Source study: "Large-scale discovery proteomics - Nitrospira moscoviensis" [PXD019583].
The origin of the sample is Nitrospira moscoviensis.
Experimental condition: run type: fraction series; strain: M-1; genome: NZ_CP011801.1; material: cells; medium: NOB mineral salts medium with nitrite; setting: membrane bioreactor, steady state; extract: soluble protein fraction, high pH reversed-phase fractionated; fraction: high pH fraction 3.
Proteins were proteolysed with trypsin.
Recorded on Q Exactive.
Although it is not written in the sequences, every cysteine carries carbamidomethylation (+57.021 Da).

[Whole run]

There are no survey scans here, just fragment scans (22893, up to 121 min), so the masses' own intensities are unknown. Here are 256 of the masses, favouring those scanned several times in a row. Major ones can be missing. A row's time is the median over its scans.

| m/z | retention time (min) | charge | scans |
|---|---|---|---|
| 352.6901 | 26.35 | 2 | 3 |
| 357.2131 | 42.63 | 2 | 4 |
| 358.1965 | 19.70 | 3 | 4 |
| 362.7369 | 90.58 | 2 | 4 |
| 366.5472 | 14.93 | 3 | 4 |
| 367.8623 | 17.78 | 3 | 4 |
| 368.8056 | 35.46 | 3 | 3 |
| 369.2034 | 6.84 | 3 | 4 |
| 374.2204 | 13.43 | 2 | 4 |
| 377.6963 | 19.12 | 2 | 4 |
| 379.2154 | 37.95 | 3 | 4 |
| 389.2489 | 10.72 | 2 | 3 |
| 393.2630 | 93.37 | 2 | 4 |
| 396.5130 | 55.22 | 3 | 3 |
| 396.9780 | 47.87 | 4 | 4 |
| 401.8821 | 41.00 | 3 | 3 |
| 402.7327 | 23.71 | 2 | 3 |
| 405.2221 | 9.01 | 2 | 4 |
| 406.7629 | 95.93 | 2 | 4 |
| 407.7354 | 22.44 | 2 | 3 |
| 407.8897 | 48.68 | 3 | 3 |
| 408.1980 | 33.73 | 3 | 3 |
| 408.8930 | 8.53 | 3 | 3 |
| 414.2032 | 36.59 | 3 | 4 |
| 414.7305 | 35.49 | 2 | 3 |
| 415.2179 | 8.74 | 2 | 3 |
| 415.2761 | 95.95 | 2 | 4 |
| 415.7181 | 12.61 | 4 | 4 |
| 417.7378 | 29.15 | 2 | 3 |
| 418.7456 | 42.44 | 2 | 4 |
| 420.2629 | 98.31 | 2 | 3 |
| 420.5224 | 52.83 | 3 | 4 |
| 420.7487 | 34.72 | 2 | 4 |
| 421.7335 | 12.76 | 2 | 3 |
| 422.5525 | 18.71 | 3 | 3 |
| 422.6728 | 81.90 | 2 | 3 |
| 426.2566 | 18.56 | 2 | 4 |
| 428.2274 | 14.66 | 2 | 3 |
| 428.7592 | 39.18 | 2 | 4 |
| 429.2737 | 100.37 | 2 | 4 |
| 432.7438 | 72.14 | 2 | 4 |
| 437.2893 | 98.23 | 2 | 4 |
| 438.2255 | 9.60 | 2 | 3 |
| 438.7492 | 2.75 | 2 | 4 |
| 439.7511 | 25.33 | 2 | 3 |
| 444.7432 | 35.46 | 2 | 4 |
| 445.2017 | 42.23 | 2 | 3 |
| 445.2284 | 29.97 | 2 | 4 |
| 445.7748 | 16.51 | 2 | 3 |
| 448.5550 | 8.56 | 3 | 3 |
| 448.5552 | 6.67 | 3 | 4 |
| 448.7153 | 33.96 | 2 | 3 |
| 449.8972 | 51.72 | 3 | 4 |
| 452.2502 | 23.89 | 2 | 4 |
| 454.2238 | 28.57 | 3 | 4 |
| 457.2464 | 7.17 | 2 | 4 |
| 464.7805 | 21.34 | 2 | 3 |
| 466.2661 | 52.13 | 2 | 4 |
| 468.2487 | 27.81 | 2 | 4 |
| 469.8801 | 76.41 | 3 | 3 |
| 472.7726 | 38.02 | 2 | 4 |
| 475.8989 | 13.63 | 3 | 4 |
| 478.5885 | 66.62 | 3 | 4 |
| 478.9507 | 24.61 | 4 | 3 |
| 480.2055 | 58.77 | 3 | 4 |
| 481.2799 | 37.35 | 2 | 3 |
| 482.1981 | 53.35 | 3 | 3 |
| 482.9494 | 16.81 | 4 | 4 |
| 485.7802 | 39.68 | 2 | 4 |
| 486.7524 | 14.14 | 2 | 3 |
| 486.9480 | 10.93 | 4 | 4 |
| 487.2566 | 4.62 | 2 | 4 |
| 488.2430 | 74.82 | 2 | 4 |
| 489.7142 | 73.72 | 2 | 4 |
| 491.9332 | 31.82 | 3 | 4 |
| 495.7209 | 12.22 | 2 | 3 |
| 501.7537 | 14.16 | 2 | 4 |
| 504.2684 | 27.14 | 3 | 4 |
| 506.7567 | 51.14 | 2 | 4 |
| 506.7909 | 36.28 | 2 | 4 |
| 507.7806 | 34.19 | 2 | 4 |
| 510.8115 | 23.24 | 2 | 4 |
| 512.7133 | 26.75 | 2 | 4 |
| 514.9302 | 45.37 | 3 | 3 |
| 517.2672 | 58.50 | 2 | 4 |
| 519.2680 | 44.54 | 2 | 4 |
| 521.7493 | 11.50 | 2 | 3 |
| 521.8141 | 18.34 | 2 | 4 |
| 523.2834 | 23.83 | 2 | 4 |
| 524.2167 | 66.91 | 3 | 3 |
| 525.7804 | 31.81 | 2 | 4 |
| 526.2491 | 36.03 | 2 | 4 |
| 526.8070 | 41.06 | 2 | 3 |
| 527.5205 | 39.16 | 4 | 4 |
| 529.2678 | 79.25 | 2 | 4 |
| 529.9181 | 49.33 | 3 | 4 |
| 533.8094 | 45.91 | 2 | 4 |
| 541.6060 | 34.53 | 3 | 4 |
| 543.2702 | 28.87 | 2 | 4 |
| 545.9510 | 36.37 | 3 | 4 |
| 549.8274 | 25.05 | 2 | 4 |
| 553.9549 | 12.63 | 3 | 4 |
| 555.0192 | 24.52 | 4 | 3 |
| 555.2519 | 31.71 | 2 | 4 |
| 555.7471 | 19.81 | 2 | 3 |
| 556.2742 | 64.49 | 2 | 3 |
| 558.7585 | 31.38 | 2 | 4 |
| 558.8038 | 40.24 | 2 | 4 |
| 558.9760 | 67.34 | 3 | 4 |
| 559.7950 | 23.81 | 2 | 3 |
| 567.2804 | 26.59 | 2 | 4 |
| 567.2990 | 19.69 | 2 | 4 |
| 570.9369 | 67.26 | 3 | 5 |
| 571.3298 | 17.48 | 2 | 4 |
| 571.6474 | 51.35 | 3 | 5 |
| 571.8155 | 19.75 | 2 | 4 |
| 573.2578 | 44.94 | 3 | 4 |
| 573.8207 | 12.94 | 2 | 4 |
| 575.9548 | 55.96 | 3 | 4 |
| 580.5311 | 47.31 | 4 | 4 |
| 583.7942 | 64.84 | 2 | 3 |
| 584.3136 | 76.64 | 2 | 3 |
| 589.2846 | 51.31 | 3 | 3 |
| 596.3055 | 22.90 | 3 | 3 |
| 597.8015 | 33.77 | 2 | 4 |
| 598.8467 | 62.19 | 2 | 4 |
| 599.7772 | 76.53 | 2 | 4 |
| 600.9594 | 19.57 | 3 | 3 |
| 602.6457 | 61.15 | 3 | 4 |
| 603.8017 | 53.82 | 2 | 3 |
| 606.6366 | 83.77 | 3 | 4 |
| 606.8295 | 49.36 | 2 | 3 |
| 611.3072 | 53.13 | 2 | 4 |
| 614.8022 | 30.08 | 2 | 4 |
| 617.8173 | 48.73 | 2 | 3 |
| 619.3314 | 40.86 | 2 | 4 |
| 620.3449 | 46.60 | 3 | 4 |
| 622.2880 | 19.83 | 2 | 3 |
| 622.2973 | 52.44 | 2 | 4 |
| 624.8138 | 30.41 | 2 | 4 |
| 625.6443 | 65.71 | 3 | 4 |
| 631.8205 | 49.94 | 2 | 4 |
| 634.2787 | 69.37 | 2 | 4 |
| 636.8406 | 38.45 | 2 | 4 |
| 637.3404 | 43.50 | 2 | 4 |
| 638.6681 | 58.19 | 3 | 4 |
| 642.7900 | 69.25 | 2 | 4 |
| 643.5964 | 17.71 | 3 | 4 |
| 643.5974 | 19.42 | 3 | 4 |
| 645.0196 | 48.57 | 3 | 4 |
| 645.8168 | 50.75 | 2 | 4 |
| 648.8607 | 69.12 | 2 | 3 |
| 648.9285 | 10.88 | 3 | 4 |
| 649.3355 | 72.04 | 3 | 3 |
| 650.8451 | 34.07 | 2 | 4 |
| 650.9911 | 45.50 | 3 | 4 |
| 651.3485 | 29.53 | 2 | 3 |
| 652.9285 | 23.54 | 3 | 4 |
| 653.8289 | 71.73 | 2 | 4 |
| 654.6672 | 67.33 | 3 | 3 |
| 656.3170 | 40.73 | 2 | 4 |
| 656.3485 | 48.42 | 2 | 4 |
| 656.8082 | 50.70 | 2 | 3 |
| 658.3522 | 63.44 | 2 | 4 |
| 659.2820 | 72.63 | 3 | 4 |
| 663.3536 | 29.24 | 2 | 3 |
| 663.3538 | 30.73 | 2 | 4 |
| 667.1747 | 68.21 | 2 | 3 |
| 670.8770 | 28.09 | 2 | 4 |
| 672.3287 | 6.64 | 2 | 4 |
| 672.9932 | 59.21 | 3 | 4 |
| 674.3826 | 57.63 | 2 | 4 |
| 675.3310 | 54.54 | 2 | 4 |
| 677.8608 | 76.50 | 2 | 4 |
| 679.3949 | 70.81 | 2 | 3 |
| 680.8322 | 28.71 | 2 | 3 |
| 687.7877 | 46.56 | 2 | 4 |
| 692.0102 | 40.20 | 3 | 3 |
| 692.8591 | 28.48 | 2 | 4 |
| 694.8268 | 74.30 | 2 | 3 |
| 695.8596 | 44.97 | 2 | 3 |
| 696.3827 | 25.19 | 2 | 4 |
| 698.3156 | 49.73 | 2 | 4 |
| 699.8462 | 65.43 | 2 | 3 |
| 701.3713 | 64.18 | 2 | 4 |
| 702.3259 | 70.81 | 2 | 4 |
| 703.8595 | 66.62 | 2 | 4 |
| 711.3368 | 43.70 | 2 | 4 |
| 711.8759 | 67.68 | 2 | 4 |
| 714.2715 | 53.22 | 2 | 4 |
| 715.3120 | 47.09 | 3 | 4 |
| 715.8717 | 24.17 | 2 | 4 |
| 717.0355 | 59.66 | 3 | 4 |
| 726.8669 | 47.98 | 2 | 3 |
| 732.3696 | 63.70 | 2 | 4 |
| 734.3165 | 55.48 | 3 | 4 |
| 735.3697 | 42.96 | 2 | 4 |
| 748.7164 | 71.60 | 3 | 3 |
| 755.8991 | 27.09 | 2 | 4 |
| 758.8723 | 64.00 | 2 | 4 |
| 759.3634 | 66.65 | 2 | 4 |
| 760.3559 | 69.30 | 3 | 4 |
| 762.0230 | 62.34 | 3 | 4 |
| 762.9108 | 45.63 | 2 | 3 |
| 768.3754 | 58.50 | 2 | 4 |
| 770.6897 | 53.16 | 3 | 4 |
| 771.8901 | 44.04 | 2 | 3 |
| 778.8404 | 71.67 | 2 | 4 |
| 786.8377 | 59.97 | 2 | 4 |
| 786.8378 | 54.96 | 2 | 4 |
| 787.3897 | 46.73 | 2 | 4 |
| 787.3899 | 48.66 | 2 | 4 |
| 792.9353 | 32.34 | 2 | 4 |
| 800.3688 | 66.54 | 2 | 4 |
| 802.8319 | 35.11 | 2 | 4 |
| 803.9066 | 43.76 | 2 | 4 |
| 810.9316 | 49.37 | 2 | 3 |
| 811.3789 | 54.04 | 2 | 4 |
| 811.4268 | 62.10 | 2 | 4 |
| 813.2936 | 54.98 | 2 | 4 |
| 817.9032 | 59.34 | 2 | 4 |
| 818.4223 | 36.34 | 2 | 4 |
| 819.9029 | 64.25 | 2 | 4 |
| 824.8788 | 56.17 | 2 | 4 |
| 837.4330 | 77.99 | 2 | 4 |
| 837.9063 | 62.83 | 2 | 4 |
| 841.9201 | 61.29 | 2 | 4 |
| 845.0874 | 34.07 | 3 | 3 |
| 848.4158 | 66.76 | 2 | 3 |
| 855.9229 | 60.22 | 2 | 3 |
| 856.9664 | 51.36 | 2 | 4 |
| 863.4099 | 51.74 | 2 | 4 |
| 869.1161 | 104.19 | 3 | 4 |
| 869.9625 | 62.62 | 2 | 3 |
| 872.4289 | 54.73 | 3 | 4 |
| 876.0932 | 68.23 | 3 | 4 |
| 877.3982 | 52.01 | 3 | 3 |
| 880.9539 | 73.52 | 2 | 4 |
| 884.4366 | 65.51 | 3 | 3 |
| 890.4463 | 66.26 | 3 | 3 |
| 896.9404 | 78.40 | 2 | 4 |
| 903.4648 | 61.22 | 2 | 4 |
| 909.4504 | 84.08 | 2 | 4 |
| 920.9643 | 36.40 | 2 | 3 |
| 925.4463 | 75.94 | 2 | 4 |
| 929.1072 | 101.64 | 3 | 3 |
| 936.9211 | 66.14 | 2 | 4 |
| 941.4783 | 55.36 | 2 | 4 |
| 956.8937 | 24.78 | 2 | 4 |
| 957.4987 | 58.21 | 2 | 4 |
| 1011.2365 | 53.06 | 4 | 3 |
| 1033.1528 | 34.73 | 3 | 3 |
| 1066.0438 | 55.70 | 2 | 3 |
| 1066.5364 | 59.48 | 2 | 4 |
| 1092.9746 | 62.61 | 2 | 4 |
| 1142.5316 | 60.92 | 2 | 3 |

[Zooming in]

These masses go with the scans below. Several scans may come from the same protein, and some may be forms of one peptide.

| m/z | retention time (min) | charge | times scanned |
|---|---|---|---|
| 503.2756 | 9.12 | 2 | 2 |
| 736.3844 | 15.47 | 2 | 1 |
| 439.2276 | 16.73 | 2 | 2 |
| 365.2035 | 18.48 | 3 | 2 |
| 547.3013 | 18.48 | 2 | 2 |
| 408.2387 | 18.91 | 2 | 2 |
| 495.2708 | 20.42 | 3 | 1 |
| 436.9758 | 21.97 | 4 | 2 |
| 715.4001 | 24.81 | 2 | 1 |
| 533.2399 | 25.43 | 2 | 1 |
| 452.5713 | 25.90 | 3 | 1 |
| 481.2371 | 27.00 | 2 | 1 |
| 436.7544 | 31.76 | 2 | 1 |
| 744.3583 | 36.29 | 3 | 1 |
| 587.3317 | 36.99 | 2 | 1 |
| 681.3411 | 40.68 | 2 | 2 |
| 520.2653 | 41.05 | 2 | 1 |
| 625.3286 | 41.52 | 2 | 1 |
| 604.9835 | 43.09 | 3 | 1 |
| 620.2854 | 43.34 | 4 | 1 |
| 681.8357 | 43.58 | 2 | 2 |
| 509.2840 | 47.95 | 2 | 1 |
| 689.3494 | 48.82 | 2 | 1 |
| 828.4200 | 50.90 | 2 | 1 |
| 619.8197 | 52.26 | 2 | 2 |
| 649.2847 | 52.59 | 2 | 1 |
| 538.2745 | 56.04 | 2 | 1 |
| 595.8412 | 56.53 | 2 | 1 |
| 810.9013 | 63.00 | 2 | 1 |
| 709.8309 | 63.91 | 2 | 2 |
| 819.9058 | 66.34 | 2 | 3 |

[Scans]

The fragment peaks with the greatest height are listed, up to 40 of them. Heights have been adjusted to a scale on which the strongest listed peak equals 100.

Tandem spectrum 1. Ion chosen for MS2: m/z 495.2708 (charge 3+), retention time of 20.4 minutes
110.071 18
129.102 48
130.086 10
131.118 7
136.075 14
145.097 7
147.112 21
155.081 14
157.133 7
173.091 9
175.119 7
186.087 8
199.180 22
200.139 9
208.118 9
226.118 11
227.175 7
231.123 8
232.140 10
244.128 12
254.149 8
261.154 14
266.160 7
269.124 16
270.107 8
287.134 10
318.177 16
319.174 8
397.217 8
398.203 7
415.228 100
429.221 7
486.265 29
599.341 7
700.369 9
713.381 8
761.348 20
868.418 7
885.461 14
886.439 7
Best candidate: KHYVTAANLAPGNK (confidence 99%)
Source protein: Uncharacterized protein (NITMOv2_2263, A0A0K2GCT6)
Fragment ions: Imm-H at 110.071, y1-H2O at 129.102, y1-NH3 at 130.086, Imm-Y at 136.075, TA-CO internal at 145.097, y1 at 147.112, PG internal at 155.081, TA internal at 173.091, AN internal at 186.087, y4(2+) at 208.118, APG internal at 226.118, y2-NH3 at 244.128, y2 at 261.154, b2 at 266.160, PGN internal at 269.124, y3 at 318.177, y4-H2O at 397.217, y4-NH3 at 398.203, y4 at 415.228, b3 at 429.221, y5 at 486.265, y6 at 599.341, b6 at 700.369, y7 at 713.381, b8-NH3 at 868.418, b8 at 885.461

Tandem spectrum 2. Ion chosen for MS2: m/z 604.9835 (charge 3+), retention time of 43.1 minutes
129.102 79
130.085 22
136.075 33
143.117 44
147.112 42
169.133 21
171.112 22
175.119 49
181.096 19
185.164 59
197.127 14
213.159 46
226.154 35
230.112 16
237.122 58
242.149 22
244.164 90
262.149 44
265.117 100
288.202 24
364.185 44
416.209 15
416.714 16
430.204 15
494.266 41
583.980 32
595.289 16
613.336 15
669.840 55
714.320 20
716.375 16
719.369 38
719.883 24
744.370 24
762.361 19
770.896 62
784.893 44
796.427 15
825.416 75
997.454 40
Best candidate: RQQLSPDLRDEVMPK with an M+1 precursor (confidence 90%)
Source protein: ATP-dependent protease ATPase subunit HslU (hslU, A0A0K2G716)
Fragment ions: y1-H2O at 129.102, y1-NH3 at 130.085, y1 at 147.112, y2-H2O at 226.154, y2 at 244.164, y8(2+) at 494.266, b5 at 613.336, b11(2+) at 669.840, b12(2+) at 719.369, b13(2+) at 784.893, b7 at 825.416

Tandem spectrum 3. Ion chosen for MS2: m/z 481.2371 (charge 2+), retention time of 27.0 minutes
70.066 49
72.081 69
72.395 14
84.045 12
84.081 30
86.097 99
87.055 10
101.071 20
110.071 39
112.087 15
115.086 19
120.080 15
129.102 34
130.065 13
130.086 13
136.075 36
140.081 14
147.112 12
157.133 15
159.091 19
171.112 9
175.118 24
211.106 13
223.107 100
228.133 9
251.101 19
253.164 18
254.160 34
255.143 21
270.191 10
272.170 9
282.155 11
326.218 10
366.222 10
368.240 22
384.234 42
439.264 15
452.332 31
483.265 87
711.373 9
Best candidate: SYLDPNPR (confidence 95%)
Source protein: Uncharacterized protein (NITMOv2_2263, A0A0K2GCT6)
Fragment ions: Imm-P at 70.066, Imm-L/I at 86.097, Imm-N at 87.055, Imm-R-NH3 at 112.087, Imm-Y at 136.075, y1 at 175.118, a2 at 223.107, b2 at 251.101, y2-H2O at 254.160, y2-NH3 at 255.143, y2 at 272.170, y4 at 483.265, y6 at 711.373

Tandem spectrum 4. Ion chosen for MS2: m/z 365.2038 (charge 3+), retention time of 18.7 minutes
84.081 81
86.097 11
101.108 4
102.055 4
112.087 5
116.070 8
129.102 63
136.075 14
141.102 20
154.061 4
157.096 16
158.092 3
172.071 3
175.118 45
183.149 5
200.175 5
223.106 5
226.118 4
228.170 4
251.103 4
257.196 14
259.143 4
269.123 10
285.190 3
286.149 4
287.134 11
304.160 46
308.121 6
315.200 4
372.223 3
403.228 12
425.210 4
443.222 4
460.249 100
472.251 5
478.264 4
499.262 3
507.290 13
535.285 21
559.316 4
Best candidate: KVSYGVGVER (confidence 99%)
Source protein: Large ribosomal subunit protein bL19 (rplS, A0A0K2GG95)
Fragment ions: Imm-K-NH3 at 84.081, a1 at 101.108, Imm-E at 102.055, Imm-R-NH3 at 112.087, GV-CO internal at 129.102, Imm-Y at 136.075, GV internal at 157.096, y1-NH3 at 158.092, y1 at 175.118, a2 at 200.175, SY-CO internal at 223.106, b2 at 228.170, SY internal at 251.103, b5-H2O(2+) at 259.143, y2-H2O at 286.149, y2-NH3 at 287.134, y2 at 304.160, SYG internal at 308.121, b3 at 315.200, y3 at 403.228, y8-NH3(2+) at 425.210, y4-NH3 at 443.222, y4 at 460.249, b4 at 478.264, a5 at 507.290, b5 at 535.285, y5 at 559.316

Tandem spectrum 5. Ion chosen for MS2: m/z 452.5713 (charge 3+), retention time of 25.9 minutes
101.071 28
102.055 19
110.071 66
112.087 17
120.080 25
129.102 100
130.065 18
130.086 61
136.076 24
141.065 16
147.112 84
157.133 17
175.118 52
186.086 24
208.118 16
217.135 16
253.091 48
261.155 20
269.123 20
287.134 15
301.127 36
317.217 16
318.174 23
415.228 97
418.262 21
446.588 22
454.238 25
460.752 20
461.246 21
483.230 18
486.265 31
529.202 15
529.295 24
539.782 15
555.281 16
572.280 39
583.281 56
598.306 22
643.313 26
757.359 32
Against scan 1, the neutral mass is about 128.10 Da lighter. Shared peaks include scan 1's y1, y2, y3, y4, y4(2+) and y5. Moved by the same mass: scan 1's b3 to 301.127 (b2 here), b6 to 572.280 (b5 here), b8 to 757.359 (b7 here).
Best candidate: HYVTAANLAPGNK (confidence 99%)
Source protein: Uncharacterized protein (NITMOv2_2263, A0A0K2GCT6)
Fragment ions: Imm-H at 110.071, y1-H2O at 129.102, y1-NH3 at 130.086, Imm-Y at 136.076, y1 at 147.112, AN internal at 186.086, y4(2+) at 208.118, y2 at 261.155, PGN internal at 269.123, b2 at 301.127, y3 at 318.174, y4 at 415.228, b4-H2O at 483.230, y5 at 486.265, b5 at 572.280, b6 at 643.313, b7 at 757.359

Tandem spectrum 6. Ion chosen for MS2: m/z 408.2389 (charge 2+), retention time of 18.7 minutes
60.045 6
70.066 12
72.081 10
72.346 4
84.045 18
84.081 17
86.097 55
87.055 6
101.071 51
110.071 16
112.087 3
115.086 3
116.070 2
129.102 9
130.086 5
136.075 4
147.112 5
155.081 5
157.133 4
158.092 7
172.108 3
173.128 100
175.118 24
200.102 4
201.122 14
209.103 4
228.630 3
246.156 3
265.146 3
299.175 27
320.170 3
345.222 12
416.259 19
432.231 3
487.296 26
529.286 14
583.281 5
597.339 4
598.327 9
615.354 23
Best candidate: SLQAAGLR (confidence 99%)
Source protein: Small ribosomal subunit protein uS11 (rpsK, A0A0K2G9W5)
Fragment ions: a1 at 60.045, Imm-Q-NH3 at 84.045, Imm-L/I at 86.097, Imm-Q at 101.071, Imm-R-NH3 at 112.087, y1-NH3 at 158.092, QA-CO internal at 172.108, a2 at 173.128, y1 at 175.118, QA internal at 200.102, b2 at 201.122, y3 at 345.222, y4 at 416.259, y5 at 487.296, y6-NH3 at 598.327, y6 at 615.354

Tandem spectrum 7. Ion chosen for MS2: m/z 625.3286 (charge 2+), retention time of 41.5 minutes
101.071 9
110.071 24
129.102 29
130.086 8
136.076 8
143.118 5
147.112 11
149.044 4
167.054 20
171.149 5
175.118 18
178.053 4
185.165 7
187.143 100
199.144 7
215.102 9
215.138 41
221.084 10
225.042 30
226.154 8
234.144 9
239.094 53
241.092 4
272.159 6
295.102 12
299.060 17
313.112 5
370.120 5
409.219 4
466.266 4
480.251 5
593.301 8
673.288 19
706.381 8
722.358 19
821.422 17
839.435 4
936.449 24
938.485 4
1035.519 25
Best candidate: TIVDVNQAYAR (confidence 99%)
Source protein: Putative Fumarylacetoacetase (NITMOv2_0062, A0A0K2G6M8)
Fragment ions: Imm-Q at 101.071, Imm-Y at 136.076, y1 at 175.118, a2 at 187.143, VD internal at 215.102, b2 at 215.138, y3 at 409.219, y4 at 480.251, y6 at 722.358, y7 at 821.422, y8 at 936.449, y9 at 1035.519

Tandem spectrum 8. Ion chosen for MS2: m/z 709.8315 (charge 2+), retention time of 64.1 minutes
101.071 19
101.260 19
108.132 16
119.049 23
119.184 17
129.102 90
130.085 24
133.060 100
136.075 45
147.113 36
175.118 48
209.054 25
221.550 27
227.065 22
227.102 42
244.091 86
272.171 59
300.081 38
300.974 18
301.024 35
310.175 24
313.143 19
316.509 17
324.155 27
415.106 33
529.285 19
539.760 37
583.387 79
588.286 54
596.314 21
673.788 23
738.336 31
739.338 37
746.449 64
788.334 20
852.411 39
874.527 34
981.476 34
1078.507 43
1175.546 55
Best candidate: DQPPELWDQYK (confidence 99%)
Source protein: Sulfate adenylyltransferase subunit 2 (cysD, A0A0K2G762)
Fragment ions: Imm-Q at 101.071, y1-H2O at 129.102, y1-NH3 at 130.085, Imm-Y at 136.075, y1 at 147.113, b2-NH3 at 227.065, b2 at 244.091, y2 at 310.175, PPE internal at 324.155, y8(2+) at 539.760, y9(2+) at 588.286, PPELWD internal at 738.336, y5 at 739.338, y6 at 852.411, y8 at 1078.507

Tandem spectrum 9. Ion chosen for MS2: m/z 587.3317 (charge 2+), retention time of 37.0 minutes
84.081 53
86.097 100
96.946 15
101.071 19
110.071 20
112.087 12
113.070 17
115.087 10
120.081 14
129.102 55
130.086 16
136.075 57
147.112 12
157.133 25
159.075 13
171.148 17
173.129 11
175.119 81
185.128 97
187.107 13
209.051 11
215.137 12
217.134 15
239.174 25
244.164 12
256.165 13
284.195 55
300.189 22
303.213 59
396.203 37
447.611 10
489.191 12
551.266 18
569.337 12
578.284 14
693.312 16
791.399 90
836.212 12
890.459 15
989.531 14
Best candidate: IAVVPFEDKR (confidence 99%)
Source protein: Lipoprotein (NITMOv2_4015, A0A0K2GHT1)
Fragment ions: Imm-K-NH3 at 84.081, Imm-L/I at 86.097, Imm-R-NH3 at 112.087, Imm-F at 120.081, a2 at 157.133, y1 at 175.119, b2 at 185.128, b3 at 284.195, y2 at 303.213, y6(2+) at 396.203, PFED internal at 489.191, y6 at 791.399, y7 at 890.459, y8 at 989.531

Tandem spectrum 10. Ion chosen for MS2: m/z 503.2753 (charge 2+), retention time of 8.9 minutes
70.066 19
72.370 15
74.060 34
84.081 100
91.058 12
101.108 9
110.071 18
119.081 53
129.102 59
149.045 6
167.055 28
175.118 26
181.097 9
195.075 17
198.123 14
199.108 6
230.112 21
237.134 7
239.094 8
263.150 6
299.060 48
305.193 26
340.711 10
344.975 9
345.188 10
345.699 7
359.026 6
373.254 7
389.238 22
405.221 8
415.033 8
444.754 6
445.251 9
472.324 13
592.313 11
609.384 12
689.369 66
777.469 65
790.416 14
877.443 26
Best candidate: KSTPFAAQR (confidence 99%)
Source protein: Small ribosomal subunit protein uS11 (rpsK, A0A0K2G9W5)
Fragment ions: Imm-P at 70.066, Imm-T at 74.060, Imm-K-NH3 at 84.081, a1 at 101.108, y1 at 175.118, b2-H2O at 198.123, b2-NH3 at 199.108, y6(2+) at 345.188, y4 at 445.251, y5 at 592.313, y6 at 689.369, y7 at 790.416, y8 at 877.443

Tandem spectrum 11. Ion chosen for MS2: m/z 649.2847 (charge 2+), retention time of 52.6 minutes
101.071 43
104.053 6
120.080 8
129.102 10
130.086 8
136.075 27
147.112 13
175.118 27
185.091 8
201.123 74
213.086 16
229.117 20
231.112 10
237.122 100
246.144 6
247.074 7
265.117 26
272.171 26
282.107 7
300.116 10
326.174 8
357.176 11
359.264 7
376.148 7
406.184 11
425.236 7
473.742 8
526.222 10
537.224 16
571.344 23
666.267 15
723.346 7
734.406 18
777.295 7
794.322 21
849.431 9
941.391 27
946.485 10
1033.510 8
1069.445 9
Best candidate: DIQFQEMACR (confidence 99%)
Source protein: Putative Fumarylacetoacetase (NITMOv2_0062, A0A0K2G6M8)
Fragment ions: Imm-Q at 101.071, Imm-M at 104.053, Imm-F at 120.080, y1 at 175.118, a2 at 201.123, b2 at 229.117, b3 at 357.176, y3 at 406.184, y8-H2O(2+) at 526.222, y4 at 537.224, y5 at 666.267, y6-NH3 at 777.295, y6 at 794.322, y7 at 941.391, y8 at 1069.445
Looks chimeric with: TYSPDYPDLVK, 2+, precursor 649.32. Ions: y1 at 147.112, b2 at 265.117, y3 at 359.264, y5 at 571.344, y6 at 734.406, y7 at 849.431, y8 at 946.485, y9 at 1033.510

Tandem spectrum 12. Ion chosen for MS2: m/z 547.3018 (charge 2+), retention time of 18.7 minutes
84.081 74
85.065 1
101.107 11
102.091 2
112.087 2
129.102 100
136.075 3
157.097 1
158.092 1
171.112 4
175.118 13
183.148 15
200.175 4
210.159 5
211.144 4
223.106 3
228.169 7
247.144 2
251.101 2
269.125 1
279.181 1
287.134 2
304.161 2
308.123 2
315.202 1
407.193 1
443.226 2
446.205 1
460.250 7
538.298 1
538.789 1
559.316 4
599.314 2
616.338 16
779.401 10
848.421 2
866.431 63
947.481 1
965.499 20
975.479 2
The same neutral mass as scan 4, in a different charge state and at about the same time. The peaks in common include that scan's b2, b3, y1, y2, y4 and y5.
Best candidate: KVSYGVGVER (confidence 99%)
Source protein: Large ribosomal subunit protein bL19 (rplS, A0A0K2GG95)
Fragment ions: Imm-K-NH3 at 84.081, a1 at 101.107, Imm-R-NH3 at 112.087, GV-CO internal at 129.102, Imm-Y at 136.075, GV internal at 157.097, y1-NH3 at 158.092, y1 at 175.118, a2 at 200.175, b2-H2O at 210.159, b2-NH3 at 211.144, SY-CO internal at 223.106, b2 at 228.169, SY internal at 251.101, y2-NH3 at 287.134, y2 at 304.161, SYG internal at 308.123, b3 at 315.202, VSYG internal at 407.193, y4-NH3 at 443.226, y4 at 460.250, precursor-H2O(2+) at 538.298, precursor-NH3(2+) at 538.789, y5 at 559.316, y6-NH3 at 599.314, y6 at 616.338, y7 at 779.401, y8-H2O at 848.421, y8 at 866.431, y9-H2O at 947.481, y9 at 965.499

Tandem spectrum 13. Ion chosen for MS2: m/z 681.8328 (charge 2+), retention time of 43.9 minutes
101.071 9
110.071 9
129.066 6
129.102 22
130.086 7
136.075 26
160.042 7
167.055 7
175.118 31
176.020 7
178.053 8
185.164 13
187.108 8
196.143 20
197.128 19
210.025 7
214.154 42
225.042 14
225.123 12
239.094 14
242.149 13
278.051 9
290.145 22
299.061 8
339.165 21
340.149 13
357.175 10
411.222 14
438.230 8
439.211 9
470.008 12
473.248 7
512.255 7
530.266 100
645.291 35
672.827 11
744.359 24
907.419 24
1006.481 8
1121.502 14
Best candidate: QIDVYVN[Deamidated]GPGSGR (confidence 99%)
Source protein: Small ribosomal subunit protein uS11 (rpsK, A0A0K2G9W5)
Fragment ions: a1 at 101.071, Imm-Y at 136.075, y1 at 175.118, a2 at 214.154, b2-NH3 at 225.123, b2 at 242.149, b3-H2O at 339.165, b3-NH3 at 340.149, b3 at 357.175, b4-H2O at 438.230, b4-NH3 at 439.211, y5 at 473.248, y6-H2O at 512.255, y6 at 530.266, y7 at 645.291, precursor-H2O(2+) at 672.827, y8 at 744.359, y9 at 907.419, y10 at 1006.481, y11 at 1121.502

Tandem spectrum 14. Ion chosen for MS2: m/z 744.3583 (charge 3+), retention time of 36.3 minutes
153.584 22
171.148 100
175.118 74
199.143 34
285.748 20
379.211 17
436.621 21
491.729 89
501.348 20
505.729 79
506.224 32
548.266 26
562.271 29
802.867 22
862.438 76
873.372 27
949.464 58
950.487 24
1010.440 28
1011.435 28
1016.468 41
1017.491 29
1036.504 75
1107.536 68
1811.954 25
Best candidate: VVCQDRDHLASSPYQGIER with an M+1 precursor (confidence 90%)
Source protein: Putative Glycosyl transferase, group 1 (NITMOv2_3491, A0A0K2GG01)
Fragment ions: a2 at 171.148, y1 at 175.118, b2 at 199.143, b8(2+) at 505.729, b9(2+) at 562.271, y7 at 862.438, b7 at 873.372, y8 at 949.464, b8 at 1010.440, b8 13C at 1011.435, y17(2+) at 1016.468, y9 at 1036.504, y10 at 1107.536

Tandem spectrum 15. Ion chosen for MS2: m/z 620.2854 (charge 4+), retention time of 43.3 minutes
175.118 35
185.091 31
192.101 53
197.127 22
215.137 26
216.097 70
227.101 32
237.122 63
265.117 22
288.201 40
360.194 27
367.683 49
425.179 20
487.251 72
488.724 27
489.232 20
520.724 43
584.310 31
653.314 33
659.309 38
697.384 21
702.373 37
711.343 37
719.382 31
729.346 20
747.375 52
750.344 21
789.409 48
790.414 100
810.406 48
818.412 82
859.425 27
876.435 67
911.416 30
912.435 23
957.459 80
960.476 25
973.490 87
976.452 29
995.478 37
Best candidate: not identified

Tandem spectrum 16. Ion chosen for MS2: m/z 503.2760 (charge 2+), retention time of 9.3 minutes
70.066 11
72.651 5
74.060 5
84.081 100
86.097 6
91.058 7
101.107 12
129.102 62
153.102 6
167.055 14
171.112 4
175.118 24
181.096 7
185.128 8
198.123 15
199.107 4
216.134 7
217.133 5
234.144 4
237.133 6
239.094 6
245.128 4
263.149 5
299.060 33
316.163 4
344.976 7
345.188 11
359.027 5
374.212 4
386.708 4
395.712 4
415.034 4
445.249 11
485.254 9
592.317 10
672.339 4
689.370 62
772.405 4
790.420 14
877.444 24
The same precursor as scan 10 and at about the same time. Shared peaks include that scan's y1, y4, y5, y6, y6(2+), y7 and y8.
Best candidate: KSTPFAAQR (confidence 99%)
Source protein: Small ribosomal subunit protein uS11 (rpsK, A0A0K2G9W5)
Fragment ions: Imm-P at 70.066, Imm-T at 74.060, Imm-K-NH3 at 84.081, a1 at 101.107, y1 at 175.118, b2-H2O at 198.123, b2-NH3 at 199.107, b2 at 216.134, PF-CO internal at 217.133, PF internal at 245.128, PFA internal at 316.163, y6(2+) at 345.188, y3 at 374.212, y7-H2O(2+) at 386.708, y7(2+) at 395.712, y4 at 445.249, y5 at 592.317, y6-NH3 at 672.339, y6 at 689.370, y7-H2O at 772.405, y7 at 790.420, y8 at 877.444

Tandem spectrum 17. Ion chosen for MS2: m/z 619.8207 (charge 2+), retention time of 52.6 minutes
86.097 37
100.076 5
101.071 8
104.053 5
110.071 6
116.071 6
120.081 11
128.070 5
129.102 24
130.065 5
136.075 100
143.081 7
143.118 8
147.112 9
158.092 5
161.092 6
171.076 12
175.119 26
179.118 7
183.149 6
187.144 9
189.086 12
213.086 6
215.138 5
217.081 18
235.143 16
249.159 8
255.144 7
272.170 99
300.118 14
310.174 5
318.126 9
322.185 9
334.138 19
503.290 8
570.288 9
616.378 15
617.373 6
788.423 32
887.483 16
Best candidate: STYVGDIINTR (confidence 99%)
Source protein: Transporter (NITMOv2_1524, A0A0K2GAR2)
Fragment ions: Imm-L/I at 86.097, Imm-Y at 136.075, y1-NH3 at 158.092, a2 at 161.092, b2-H2O at 171.076, y1 at 175.119, b2 at 189.086, b3-H2O at 334.138, y4 at 503.290, y5 at 616.378, y7 at 788.423, y8 at 887.483

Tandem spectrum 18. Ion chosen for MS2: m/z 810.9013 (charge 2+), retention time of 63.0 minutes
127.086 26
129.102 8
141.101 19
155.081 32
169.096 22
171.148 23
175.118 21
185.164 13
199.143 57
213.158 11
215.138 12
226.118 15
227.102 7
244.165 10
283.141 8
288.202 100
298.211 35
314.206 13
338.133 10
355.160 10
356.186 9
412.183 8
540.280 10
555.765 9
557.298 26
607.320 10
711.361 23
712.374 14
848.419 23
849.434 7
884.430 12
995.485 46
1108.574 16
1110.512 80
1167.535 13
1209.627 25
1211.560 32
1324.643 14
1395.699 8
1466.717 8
Best candidate: GPAGETIFYQPGDIR (confidence 99%)
Source protein: Putative Fumarylacetoacetase (NITMOv2_0062, A0A0K2G6M8)
Fragment ions: a2 at 127.086, PA-CO internal at 141.101, b2 at 155.081, PA internal at 169.096, y1 at 175.118, TI internal at 215.138, b3 at 226.118, b4 at 283.141, y2 at 288.202, PAGE internal at 355.160, b5 at 412.183, y5-NH3 at 540.280, y5 at 557.298, y7 at 848.419, y8 at 995.485, y9 at 1108.574, y10 at 1209.627, y12 at 1395.699, y13 at 1466.717
Looks chimeric with: VVVITPEYNPTAYR, 2+, precursor 811.43. Ions: b2 at 199.143, b3 at 298.211, y5 at 607.320, y9 at 1110.512, y10 at 1211.560, y11 at 1324.643

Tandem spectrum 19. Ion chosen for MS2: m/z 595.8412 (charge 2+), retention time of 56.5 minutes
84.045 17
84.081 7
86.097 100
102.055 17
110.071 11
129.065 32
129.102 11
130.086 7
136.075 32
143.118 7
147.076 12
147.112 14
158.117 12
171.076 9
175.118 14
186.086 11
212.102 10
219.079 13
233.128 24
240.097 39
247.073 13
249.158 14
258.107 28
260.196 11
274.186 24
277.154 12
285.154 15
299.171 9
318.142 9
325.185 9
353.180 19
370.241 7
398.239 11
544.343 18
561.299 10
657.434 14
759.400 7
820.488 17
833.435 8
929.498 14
Best candidate: EQIYIANVIK (confidence 99%)
Source protein: Type-4 uracil-DNA glycosylase (udgA, A0A0K2GAD7)
Fragment ions: Imm-E-H2O at 84.045, Imm-K-NH3 at 84.081, Imm-L/I at 86.097, a1 at 102.055, y1-H2O at 129.102, y1-NH3 at 130.086, Imm-Y at 136.075, y1 at 147.112, AN internal at 186.086, b2-H2O at 240.097, IY-CO internal at 249.158, b2 at 258.107, y2 at 260.196, IY internal at 277.154, ANV internal at 285.154, IAN internal at 299.171, b3-H2O at 353.180, IANV internal at 398.239, y5 at 544.343, y7 at 820.488

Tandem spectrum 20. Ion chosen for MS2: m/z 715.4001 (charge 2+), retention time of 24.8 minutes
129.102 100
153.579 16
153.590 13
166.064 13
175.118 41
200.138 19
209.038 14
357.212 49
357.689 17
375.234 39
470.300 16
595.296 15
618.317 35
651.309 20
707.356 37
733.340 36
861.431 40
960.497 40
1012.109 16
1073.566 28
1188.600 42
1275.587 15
Best candidate: LKDIVKDQDLSR (confidence 98%)
Source protein: ATP-dependent protease ATPase subunit HslU (hslU, A0A0K2G716)
Fragment ions: y1 at 175.118, b3 at 357.212, y3 at 375.234, b4 at 470.300, y5 at 618.317, y6 at 733.340, y7 at 861.431, y8 at 960.497, y10 at 1188.600

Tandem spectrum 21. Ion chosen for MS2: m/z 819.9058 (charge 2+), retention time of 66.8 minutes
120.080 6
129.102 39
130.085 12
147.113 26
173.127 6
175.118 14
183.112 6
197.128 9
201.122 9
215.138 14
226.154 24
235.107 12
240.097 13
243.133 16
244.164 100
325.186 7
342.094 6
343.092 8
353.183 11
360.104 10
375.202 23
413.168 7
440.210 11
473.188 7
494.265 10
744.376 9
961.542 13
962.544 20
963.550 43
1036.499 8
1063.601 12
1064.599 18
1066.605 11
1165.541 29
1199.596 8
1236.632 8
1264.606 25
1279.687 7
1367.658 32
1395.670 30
Best candidate: [Gln->pyro-Glu]-QQLSPDLRDEVMPK (confidence 99%)
Source protein: ATP-dependent protease ATPase subunit HslU (hslU, A0A0K2G716)
Fragment ions: y1-H2O at 129.102, y1-NH3 at 130.085, y1 at 147.113, LS-CO internal at 173.127, LS-H2O internal at 183.112, LS internal at 201.122, y2-H2O at 226.154, b2 at 240.097, y2 at 244.164, a3 at 325.186, b3 at 353.183, y3 at 375.202, b4 at 440.210, y8(2+) at 494.265, b9 at 1036.499, b10 at 1165.541, y10 at 1199.596, b11 at 1264.606, a12 at 1367.658, b12 at 1395.670

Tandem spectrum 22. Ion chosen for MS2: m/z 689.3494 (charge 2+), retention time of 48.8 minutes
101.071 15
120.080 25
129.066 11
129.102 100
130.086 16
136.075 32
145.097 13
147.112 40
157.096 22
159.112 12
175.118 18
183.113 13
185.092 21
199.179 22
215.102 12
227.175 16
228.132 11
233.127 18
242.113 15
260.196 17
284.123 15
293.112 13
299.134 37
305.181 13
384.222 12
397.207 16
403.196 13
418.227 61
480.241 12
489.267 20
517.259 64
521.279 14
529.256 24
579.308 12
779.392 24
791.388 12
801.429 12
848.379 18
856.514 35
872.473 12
Best candidate: GAVDYAAQLAPSSK (confidence 90%)
Source protein: Putative Fumarylacetoacetase (NITMOv2_0062, A0A0K2G6M8)
Fragment ions: a2 at 101.071, b2 at 129.066, y1-H2O at 129.102, y1-NH3 at 130.086, Imm-Y at 136.075, y1 at 147.112, b3 at 228.132, AAQL internal at 384.222, y4 at 418.227, y5 at 489.267, y9 at 872.473

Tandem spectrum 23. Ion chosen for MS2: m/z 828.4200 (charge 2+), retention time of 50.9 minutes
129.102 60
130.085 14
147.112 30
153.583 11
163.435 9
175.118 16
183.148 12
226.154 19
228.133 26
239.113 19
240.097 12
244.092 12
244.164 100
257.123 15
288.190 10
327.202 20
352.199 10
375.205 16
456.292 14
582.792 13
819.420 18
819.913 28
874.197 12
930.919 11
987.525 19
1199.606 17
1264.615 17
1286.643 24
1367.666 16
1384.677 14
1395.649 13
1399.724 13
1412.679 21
Compared with scan 21, the neutral mass is about 17.03 Da heavier. Shared peaks include that scan's y1, y2, y3 and y10. Shifted by that mass: that scan's b2 to 257.123, b12 to 1412.679.
Best candidate: QQLSPDLRDEVMPK (confidence 99%)
Source protein: ATP-dependent protease ATPase subunit HslU (hslU, A0A0K2G716)
Fragment ions: y1-H2O at 129.102, y1-NH3 at 130.085, y1 at 147.112, y2-H2O at 226.154, b2-H2O at 239.113, b2-NH3 at 240.097, y2 at 244.164, b2 at 257.123, b3-H2O at 352.199, y3 at 375.205, precursor-H2O(2+) at 819.420, precursor-NH3(2+) at 819.913, y8 at 987.525, y10 at 1199.606, b11-NH3 at 1264.615, y11 at 1286.643, a12 at 1384.677, b12-NH3 at 1395.649, y12 at 1399.724, b12 at 1412.679

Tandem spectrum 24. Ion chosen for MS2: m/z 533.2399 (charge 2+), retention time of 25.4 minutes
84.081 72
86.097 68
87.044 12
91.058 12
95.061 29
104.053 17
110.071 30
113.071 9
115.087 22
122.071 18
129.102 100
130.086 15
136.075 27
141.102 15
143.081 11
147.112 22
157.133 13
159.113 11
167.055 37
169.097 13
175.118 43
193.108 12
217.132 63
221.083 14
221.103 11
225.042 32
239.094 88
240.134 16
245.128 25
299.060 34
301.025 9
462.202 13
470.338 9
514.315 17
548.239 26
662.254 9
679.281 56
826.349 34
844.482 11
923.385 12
Best candidate: AAPFMSNGDR (confidence 99%)
Source protein: Uncharacterized protein (NITMOv2_2263, A0A0K2GCT6)
Fragment ions: Imm-M at 104.053, a2 at 115.087, b2 at 143.081, y1 at 175.118, b3 at 240.134, y8(2+) at 462.202, y5 at 548.239, y6-NH3 at 662.254, y6 at 679.281, y7 at 826.349

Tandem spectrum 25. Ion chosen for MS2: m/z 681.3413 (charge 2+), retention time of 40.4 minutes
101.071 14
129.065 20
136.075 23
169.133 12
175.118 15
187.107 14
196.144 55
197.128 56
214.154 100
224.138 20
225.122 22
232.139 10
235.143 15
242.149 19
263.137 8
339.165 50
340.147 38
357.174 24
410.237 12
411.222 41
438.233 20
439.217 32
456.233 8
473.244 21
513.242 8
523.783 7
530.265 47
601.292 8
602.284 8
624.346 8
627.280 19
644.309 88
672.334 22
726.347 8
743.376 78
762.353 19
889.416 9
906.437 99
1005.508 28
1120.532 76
Compared with scan 13, the neutral mass is about 0.98 Da lighter. The peaks in common include that scan's b2, b3, y1, y5 and y6. Shifted by that mass: that scan's y7 to 644.309, y8 to 743.376, y9 to 906.437, y10 to 1005.508, y11 to 1120.532.
Best candidate: QIDVYVNGPGSGR (confidence 99%)
Source protein: Small ribosomal subunit protein uS11 (rpsK, A0A0K2G9W5)
Fragment ions: a1 at 101.071, Imm-Y at 136.075, y1 at 175.118, a2 at 214.154, b2-H2O at 224.138, b2-NH3 at 225.122, y2 at 232.139, VY-CO internal at 235.143, b2 at 242.149, VY internal at 263.137, b3-H2O at 339.165, b3-NH3 at 340.147, b3 at 357.174, b4-H2O at 438.233, b4-NH3 at 439.217, y5 at 473.244, y6-NH3 at 513.242, y6 at 530.265, b5-H2O at 601.292, b5-NH3 at 602.284, y7-NH3 at 627.280, y7 at 644.309, precursor-H2O(2+) at 672.334, y8-NH3 at 726.347, y8 at 743.376, y9-NH3 at 889.416, y9 at 906.437, y10 at 1005.508, y11 at 1120.532

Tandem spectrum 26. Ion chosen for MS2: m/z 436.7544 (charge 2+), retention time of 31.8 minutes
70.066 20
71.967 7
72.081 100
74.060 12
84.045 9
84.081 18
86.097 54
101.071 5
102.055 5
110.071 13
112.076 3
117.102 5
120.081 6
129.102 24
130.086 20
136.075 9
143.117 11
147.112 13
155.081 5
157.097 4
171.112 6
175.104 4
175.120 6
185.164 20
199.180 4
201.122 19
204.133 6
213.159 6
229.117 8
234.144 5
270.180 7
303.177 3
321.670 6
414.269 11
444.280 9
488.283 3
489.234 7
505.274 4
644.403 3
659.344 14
Best candidate: VELSPLSK (confidence 98%)
Source protein: ATP-dependent protease ATPase subunit HslU (hslU, A0A0K2G716)
Fragment ions: Imm-P at 70.066, Imm-V at 72.081, Imm-E-H2O at 84.045, Imm-K-NH3 at 84.081, Imm-L/I at 86.097, Imm-E at 102.055, y1-H2O at 129.102, y1-NH3 at 130.086, y1 at 147.112, a2 at 201.122, b2 at 229.117, y2 at 234.144, y4 at 444.280

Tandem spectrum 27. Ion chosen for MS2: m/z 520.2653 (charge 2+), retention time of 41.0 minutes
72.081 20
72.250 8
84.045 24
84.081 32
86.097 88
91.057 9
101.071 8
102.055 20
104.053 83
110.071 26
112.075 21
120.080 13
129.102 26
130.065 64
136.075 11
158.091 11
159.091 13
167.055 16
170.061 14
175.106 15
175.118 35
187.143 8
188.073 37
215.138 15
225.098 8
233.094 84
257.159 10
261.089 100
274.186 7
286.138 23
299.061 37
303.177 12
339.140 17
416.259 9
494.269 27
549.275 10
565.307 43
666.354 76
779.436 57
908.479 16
Best candidate: MEITAGYVR (confidence 99%)
Source protein: ATP-dependent protease ATPase subunit HslU (hslU, A0A0K2G716)
Fragment ions: Imm-V at 72.081, Imm-E-H2O at 84.045, Imm-L/I at 86.097, Imm-E at 102.055, Imm-M at 104.053, Imm-Y at 136.075, y1-NH3 at 158.091, y1 at 175.118, IT-CO internal at 187.143, IT internal at 215.138, a2 at 233.094, y2-NH3 at 257.159, b2 at 261.089, y2 at 274.186, y4 at 494.269, y5 at 565.307, y6 at 666.354, y7 at 779.436, y8 at 908.479

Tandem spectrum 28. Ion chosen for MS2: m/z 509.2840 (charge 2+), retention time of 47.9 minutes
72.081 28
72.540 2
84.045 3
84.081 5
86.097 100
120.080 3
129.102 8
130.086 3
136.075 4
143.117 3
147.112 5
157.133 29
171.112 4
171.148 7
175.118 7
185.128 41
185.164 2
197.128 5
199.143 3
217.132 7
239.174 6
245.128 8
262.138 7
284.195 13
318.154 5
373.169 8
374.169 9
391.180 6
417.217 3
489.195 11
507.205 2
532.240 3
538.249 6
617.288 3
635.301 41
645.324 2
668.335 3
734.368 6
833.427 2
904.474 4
Against scan 9, the neutral mass is about 156.10 Da lighter. Recurring here: scan 9's b2 and b3. Shifted by that mass, divided by the ion's charge: that scan's y2 to 147.112 (y1 here), y6 to 635.301 (y5 here), y6(2+) to 318.154 (y5(2+) here), y7 to 734.368 (y6 here).
Best candidate: IAVVPFEDK (confidence 99%)
Source protein: Lipoprotein (NITMOv2_4015, A0A0K2GHT1)
Fragment ions: Imm-V at 72.081, Imm-E-H2O at 84.045, Imm-K-NH3 at 84.081, Imm-L/I at 86.097, Imm-F at 120.080, y1-H2O at 129.102, y1-NH3 at 130.086, AV-CO internal at 143.117, y1 at 147.112, a2 at 157.133, AV internal at 171.112, VV-CO internal at 171.148, b2 at 185.128, VP internal at 197.128, VV internal at 199.143, PF-CO internal at 217.132, PF internal at 245.128, y2 at 262.138, b3 at 284.195, y5(2+) at 318.154, y3-H2O at 373.169, PFE internal at 374.169, y3 at 391.180, y7(2+) at 417.217, PFED internal at 489.195, y4 at 538.249, y5-H2O at 617.288, y5 at 635.301, y6 at 734.368, y8 at 904.474

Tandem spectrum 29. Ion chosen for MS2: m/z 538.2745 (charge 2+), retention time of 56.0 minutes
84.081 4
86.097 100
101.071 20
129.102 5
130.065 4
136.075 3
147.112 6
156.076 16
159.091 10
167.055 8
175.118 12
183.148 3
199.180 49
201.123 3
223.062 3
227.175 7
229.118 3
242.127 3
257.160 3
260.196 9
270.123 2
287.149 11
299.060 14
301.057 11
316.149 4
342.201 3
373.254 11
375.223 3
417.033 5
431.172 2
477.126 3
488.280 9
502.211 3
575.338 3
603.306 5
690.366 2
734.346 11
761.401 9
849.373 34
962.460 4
Best candidate: LIDMDDVVR (confidence 99%)
Source protein: ATP-dependent protease ATPase subunit HslU (hslU, A0A0K2G716)
Fragment ions: Imm-L/I at 86.097, y1 at 175.118, a2 at 199.180, ID-CO internal at 201.123, b2 at 227.175, ID internal at 229.118, y2-NH3 at 257.160, b3 at 342.201, y3 at 373.254, DMDD internal at 477.126, y4 at 488.280, y5 at 603.306, y6 at 734.346, y7 at 849.373, y8 at 962.460

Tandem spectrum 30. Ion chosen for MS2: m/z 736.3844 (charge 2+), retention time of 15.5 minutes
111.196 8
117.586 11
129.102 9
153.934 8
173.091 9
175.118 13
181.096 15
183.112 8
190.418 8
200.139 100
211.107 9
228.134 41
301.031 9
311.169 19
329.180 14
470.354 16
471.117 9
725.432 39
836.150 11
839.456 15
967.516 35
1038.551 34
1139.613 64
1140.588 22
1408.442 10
Best candidate: none found

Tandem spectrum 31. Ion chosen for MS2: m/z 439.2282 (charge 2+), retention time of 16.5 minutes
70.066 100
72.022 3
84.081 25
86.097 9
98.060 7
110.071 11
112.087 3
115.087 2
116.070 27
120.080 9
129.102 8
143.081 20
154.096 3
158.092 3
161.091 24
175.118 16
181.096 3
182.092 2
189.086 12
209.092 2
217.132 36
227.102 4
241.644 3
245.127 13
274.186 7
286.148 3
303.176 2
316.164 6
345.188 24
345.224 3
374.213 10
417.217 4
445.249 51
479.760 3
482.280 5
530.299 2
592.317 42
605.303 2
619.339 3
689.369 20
Compared with scan 10, this peptide measures about 128.09 Da lighter. The peaks in common include that scan's y1, y4, y5, y6 and y6(2+).
Best candidate: STPFAAQR (confidence 99%)
Source protein: Small ribosomal subunit protein uS11 (rpsK, A0A0K2G9W5)
Fragment ions: Imm-P at 70.066, Imm-R-NH3 at 112.087, AA-CO internal at 115.087, Imm-F at 120.080, AA internal at 143.081, y1-NH3 at 158.092, a2 at 161.091, y1 at 175.118, b2 at 189.086, PF-CO internal at 217.132, PF internal at 245.127, y2-NH3 at 286.148, y2 at 303.176, PFA internal at 316.164, y6(2+) at 345.188, y3 at 374.213, y4 at 445.249, y5 at 592.317, y6 at 689.369

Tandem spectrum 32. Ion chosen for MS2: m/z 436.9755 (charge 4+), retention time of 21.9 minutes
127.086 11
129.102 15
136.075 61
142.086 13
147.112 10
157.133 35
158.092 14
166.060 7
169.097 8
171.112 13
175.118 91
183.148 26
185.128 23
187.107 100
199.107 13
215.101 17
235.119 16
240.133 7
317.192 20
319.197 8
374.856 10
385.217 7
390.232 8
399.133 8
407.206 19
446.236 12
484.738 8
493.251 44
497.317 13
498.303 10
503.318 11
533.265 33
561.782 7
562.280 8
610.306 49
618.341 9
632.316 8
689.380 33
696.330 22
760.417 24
Best candidate: DVTPIPHN[Deamidated]GCRPPKR (confidence 80%); alternatively something else (confidence 20%)
Source protein: Small ribosomal subunit protein uS11 (rpsK, A0A0K2G9W5), if the peptide is right
Fragment ions: y1-NH3 at 158.092, TP-CO internal at 171.112, y1 at 175.118, a2 at 187.107, TP internal at 199.107, b2 at 215.101, PH internal at 235.119, y9(3+) at 374.856, y10(3+) at 407.206, y8-NH3(2+) at 484.738, y8(2+) at 493.251, y4 at 497.317, y9(2+) at 561.782, y9(2+) 13C at 562.280, y10(2+) at 610.306

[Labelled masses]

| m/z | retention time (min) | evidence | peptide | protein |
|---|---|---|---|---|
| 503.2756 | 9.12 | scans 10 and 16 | KSTPFAAQR | rpsK |
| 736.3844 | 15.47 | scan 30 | unassigned | - |
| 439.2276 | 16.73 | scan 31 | STPFAAQR | rpsK |
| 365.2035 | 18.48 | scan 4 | KVSYGVGVER | rplS |
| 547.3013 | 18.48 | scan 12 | KVSYGVGVER | rplS |
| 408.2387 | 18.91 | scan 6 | SLQAAGLR | rpsK |
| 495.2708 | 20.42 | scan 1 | KHYVTAANLAPGNK | Uncharacterized protein (A0A0K2GCT6) |
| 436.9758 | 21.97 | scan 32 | DVTPIPHN[Deamidated]GCRPPKR (uncertain) | rpsK, if the peptide is right |
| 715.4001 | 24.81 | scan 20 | LKDIVKDQDLSR | hslU |
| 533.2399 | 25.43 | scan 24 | AAPFMSNGDR | Uncharacterized protein (A0A0K2GCT6) |
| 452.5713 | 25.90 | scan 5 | HYVTAANLAPGNK | Uncharacterized protein (A0A0K2GCT6) |
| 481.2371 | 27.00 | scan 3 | SYLDPNPR | Uncharacterized protein (A0A0K2GCT6) |
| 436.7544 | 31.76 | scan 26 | VELSPLSK | hslU |
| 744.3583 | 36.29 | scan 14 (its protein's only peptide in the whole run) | VVCQDRDHLASSPYQGIER with an M+1 precursor | Putative Glycosyl transferase, group 1 (A0A0K2GG01) (rests on one peptide) |
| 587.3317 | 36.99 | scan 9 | IAVVPFEDKR | Lipoprotein (A0A0K2GHT1) |
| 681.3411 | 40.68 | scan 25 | QIDVYVNGPGSGR | rpsK |
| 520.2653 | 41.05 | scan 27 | MEITAGYVR | hslU |
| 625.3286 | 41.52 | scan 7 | TIVDVNQAYAR | Putative Fumarylacetoacetase (A0A0K2G6M8) |
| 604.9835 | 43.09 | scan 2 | RQQLSPDLRDEVMPK with an M+1 precursor | hslU |
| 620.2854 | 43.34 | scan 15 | unassigned | - |
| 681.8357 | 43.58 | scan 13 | QIDVYVN[Deamidated]GPGSGR | rpsK |
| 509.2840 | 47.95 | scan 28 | IAVVPFEDK | Lipoprotein (A0A0K2GHT1) |
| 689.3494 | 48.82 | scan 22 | GAVDYAAQLAPSSK | Putative Fumarylacetoacetase (A0A0K2G6M8) |
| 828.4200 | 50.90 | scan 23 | QQLSPDLRDEVMPK | hslU |
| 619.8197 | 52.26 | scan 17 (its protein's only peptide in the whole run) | STYVGDIINTR | Transporter (A0A0K2GAR2) (rests on one peptide) |
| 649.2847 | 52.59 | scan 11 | DIQFQEMACR | Putative Fumarylacetoacetase (A0A0K2G6M8) |
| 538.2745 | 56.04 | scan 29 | LIDMDDVVR | hslU |
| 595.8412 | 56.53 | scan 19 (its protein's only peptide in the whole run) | EQIYIANVIK | udgA (rests on one peptide) |
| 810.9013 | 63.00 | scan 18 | GPAGETIFYQPGDIR | Putative Fumarylacetoacetase (A0A0K2G6M8) |
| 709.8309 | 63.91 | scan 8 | DQPPELWDQYK | cysD |
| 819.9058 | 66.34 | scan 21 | [Gln->pyro-Glu]-QQLSPDLRDEVMPK | hslU |

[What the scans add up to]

- Scans 1, 3, 5 and 24: 4 peptides of Uncharacterized protein (NITMOv2_2263, A0A0K2GCT6). These scans cover residues 43-52, 98-111 and 132-139 of its 142 residues.
- Scans 2, 20, 21, 23, 26, 27 and 29: 6 peptides of ATP-dependent protease ATPase subunit HslU (hslU, A0A0K2G716). These scans cover residues 49-63, 255-263, 352-359, 440-448 and 451-462 of its 465 residues.
- Scans 6, 10, 13, 16, 25 and 31: 4 peptides of Small ribosomal subunit protein uS11 (rpsK, A0A0K2G9W5). These scans cover residues 55-63, 79-91 and 97-104 of its 127 residues. Scan 32 may belong here too.
- Scans 7, 11, 18 and 22: 4 peptides of Putative Fumarylacetoacetase (NITMOv2_0062, A0A0K2G6M8). These scans cover residues 25-35, 73-101 and 206-215 of its 332 residues.
- Scans 9 and 28: 2 peptides of Lipoprotein (NITMOv2_4015, A0A0K2GHT1). These scans cover residues 46-55 of its 203 residues.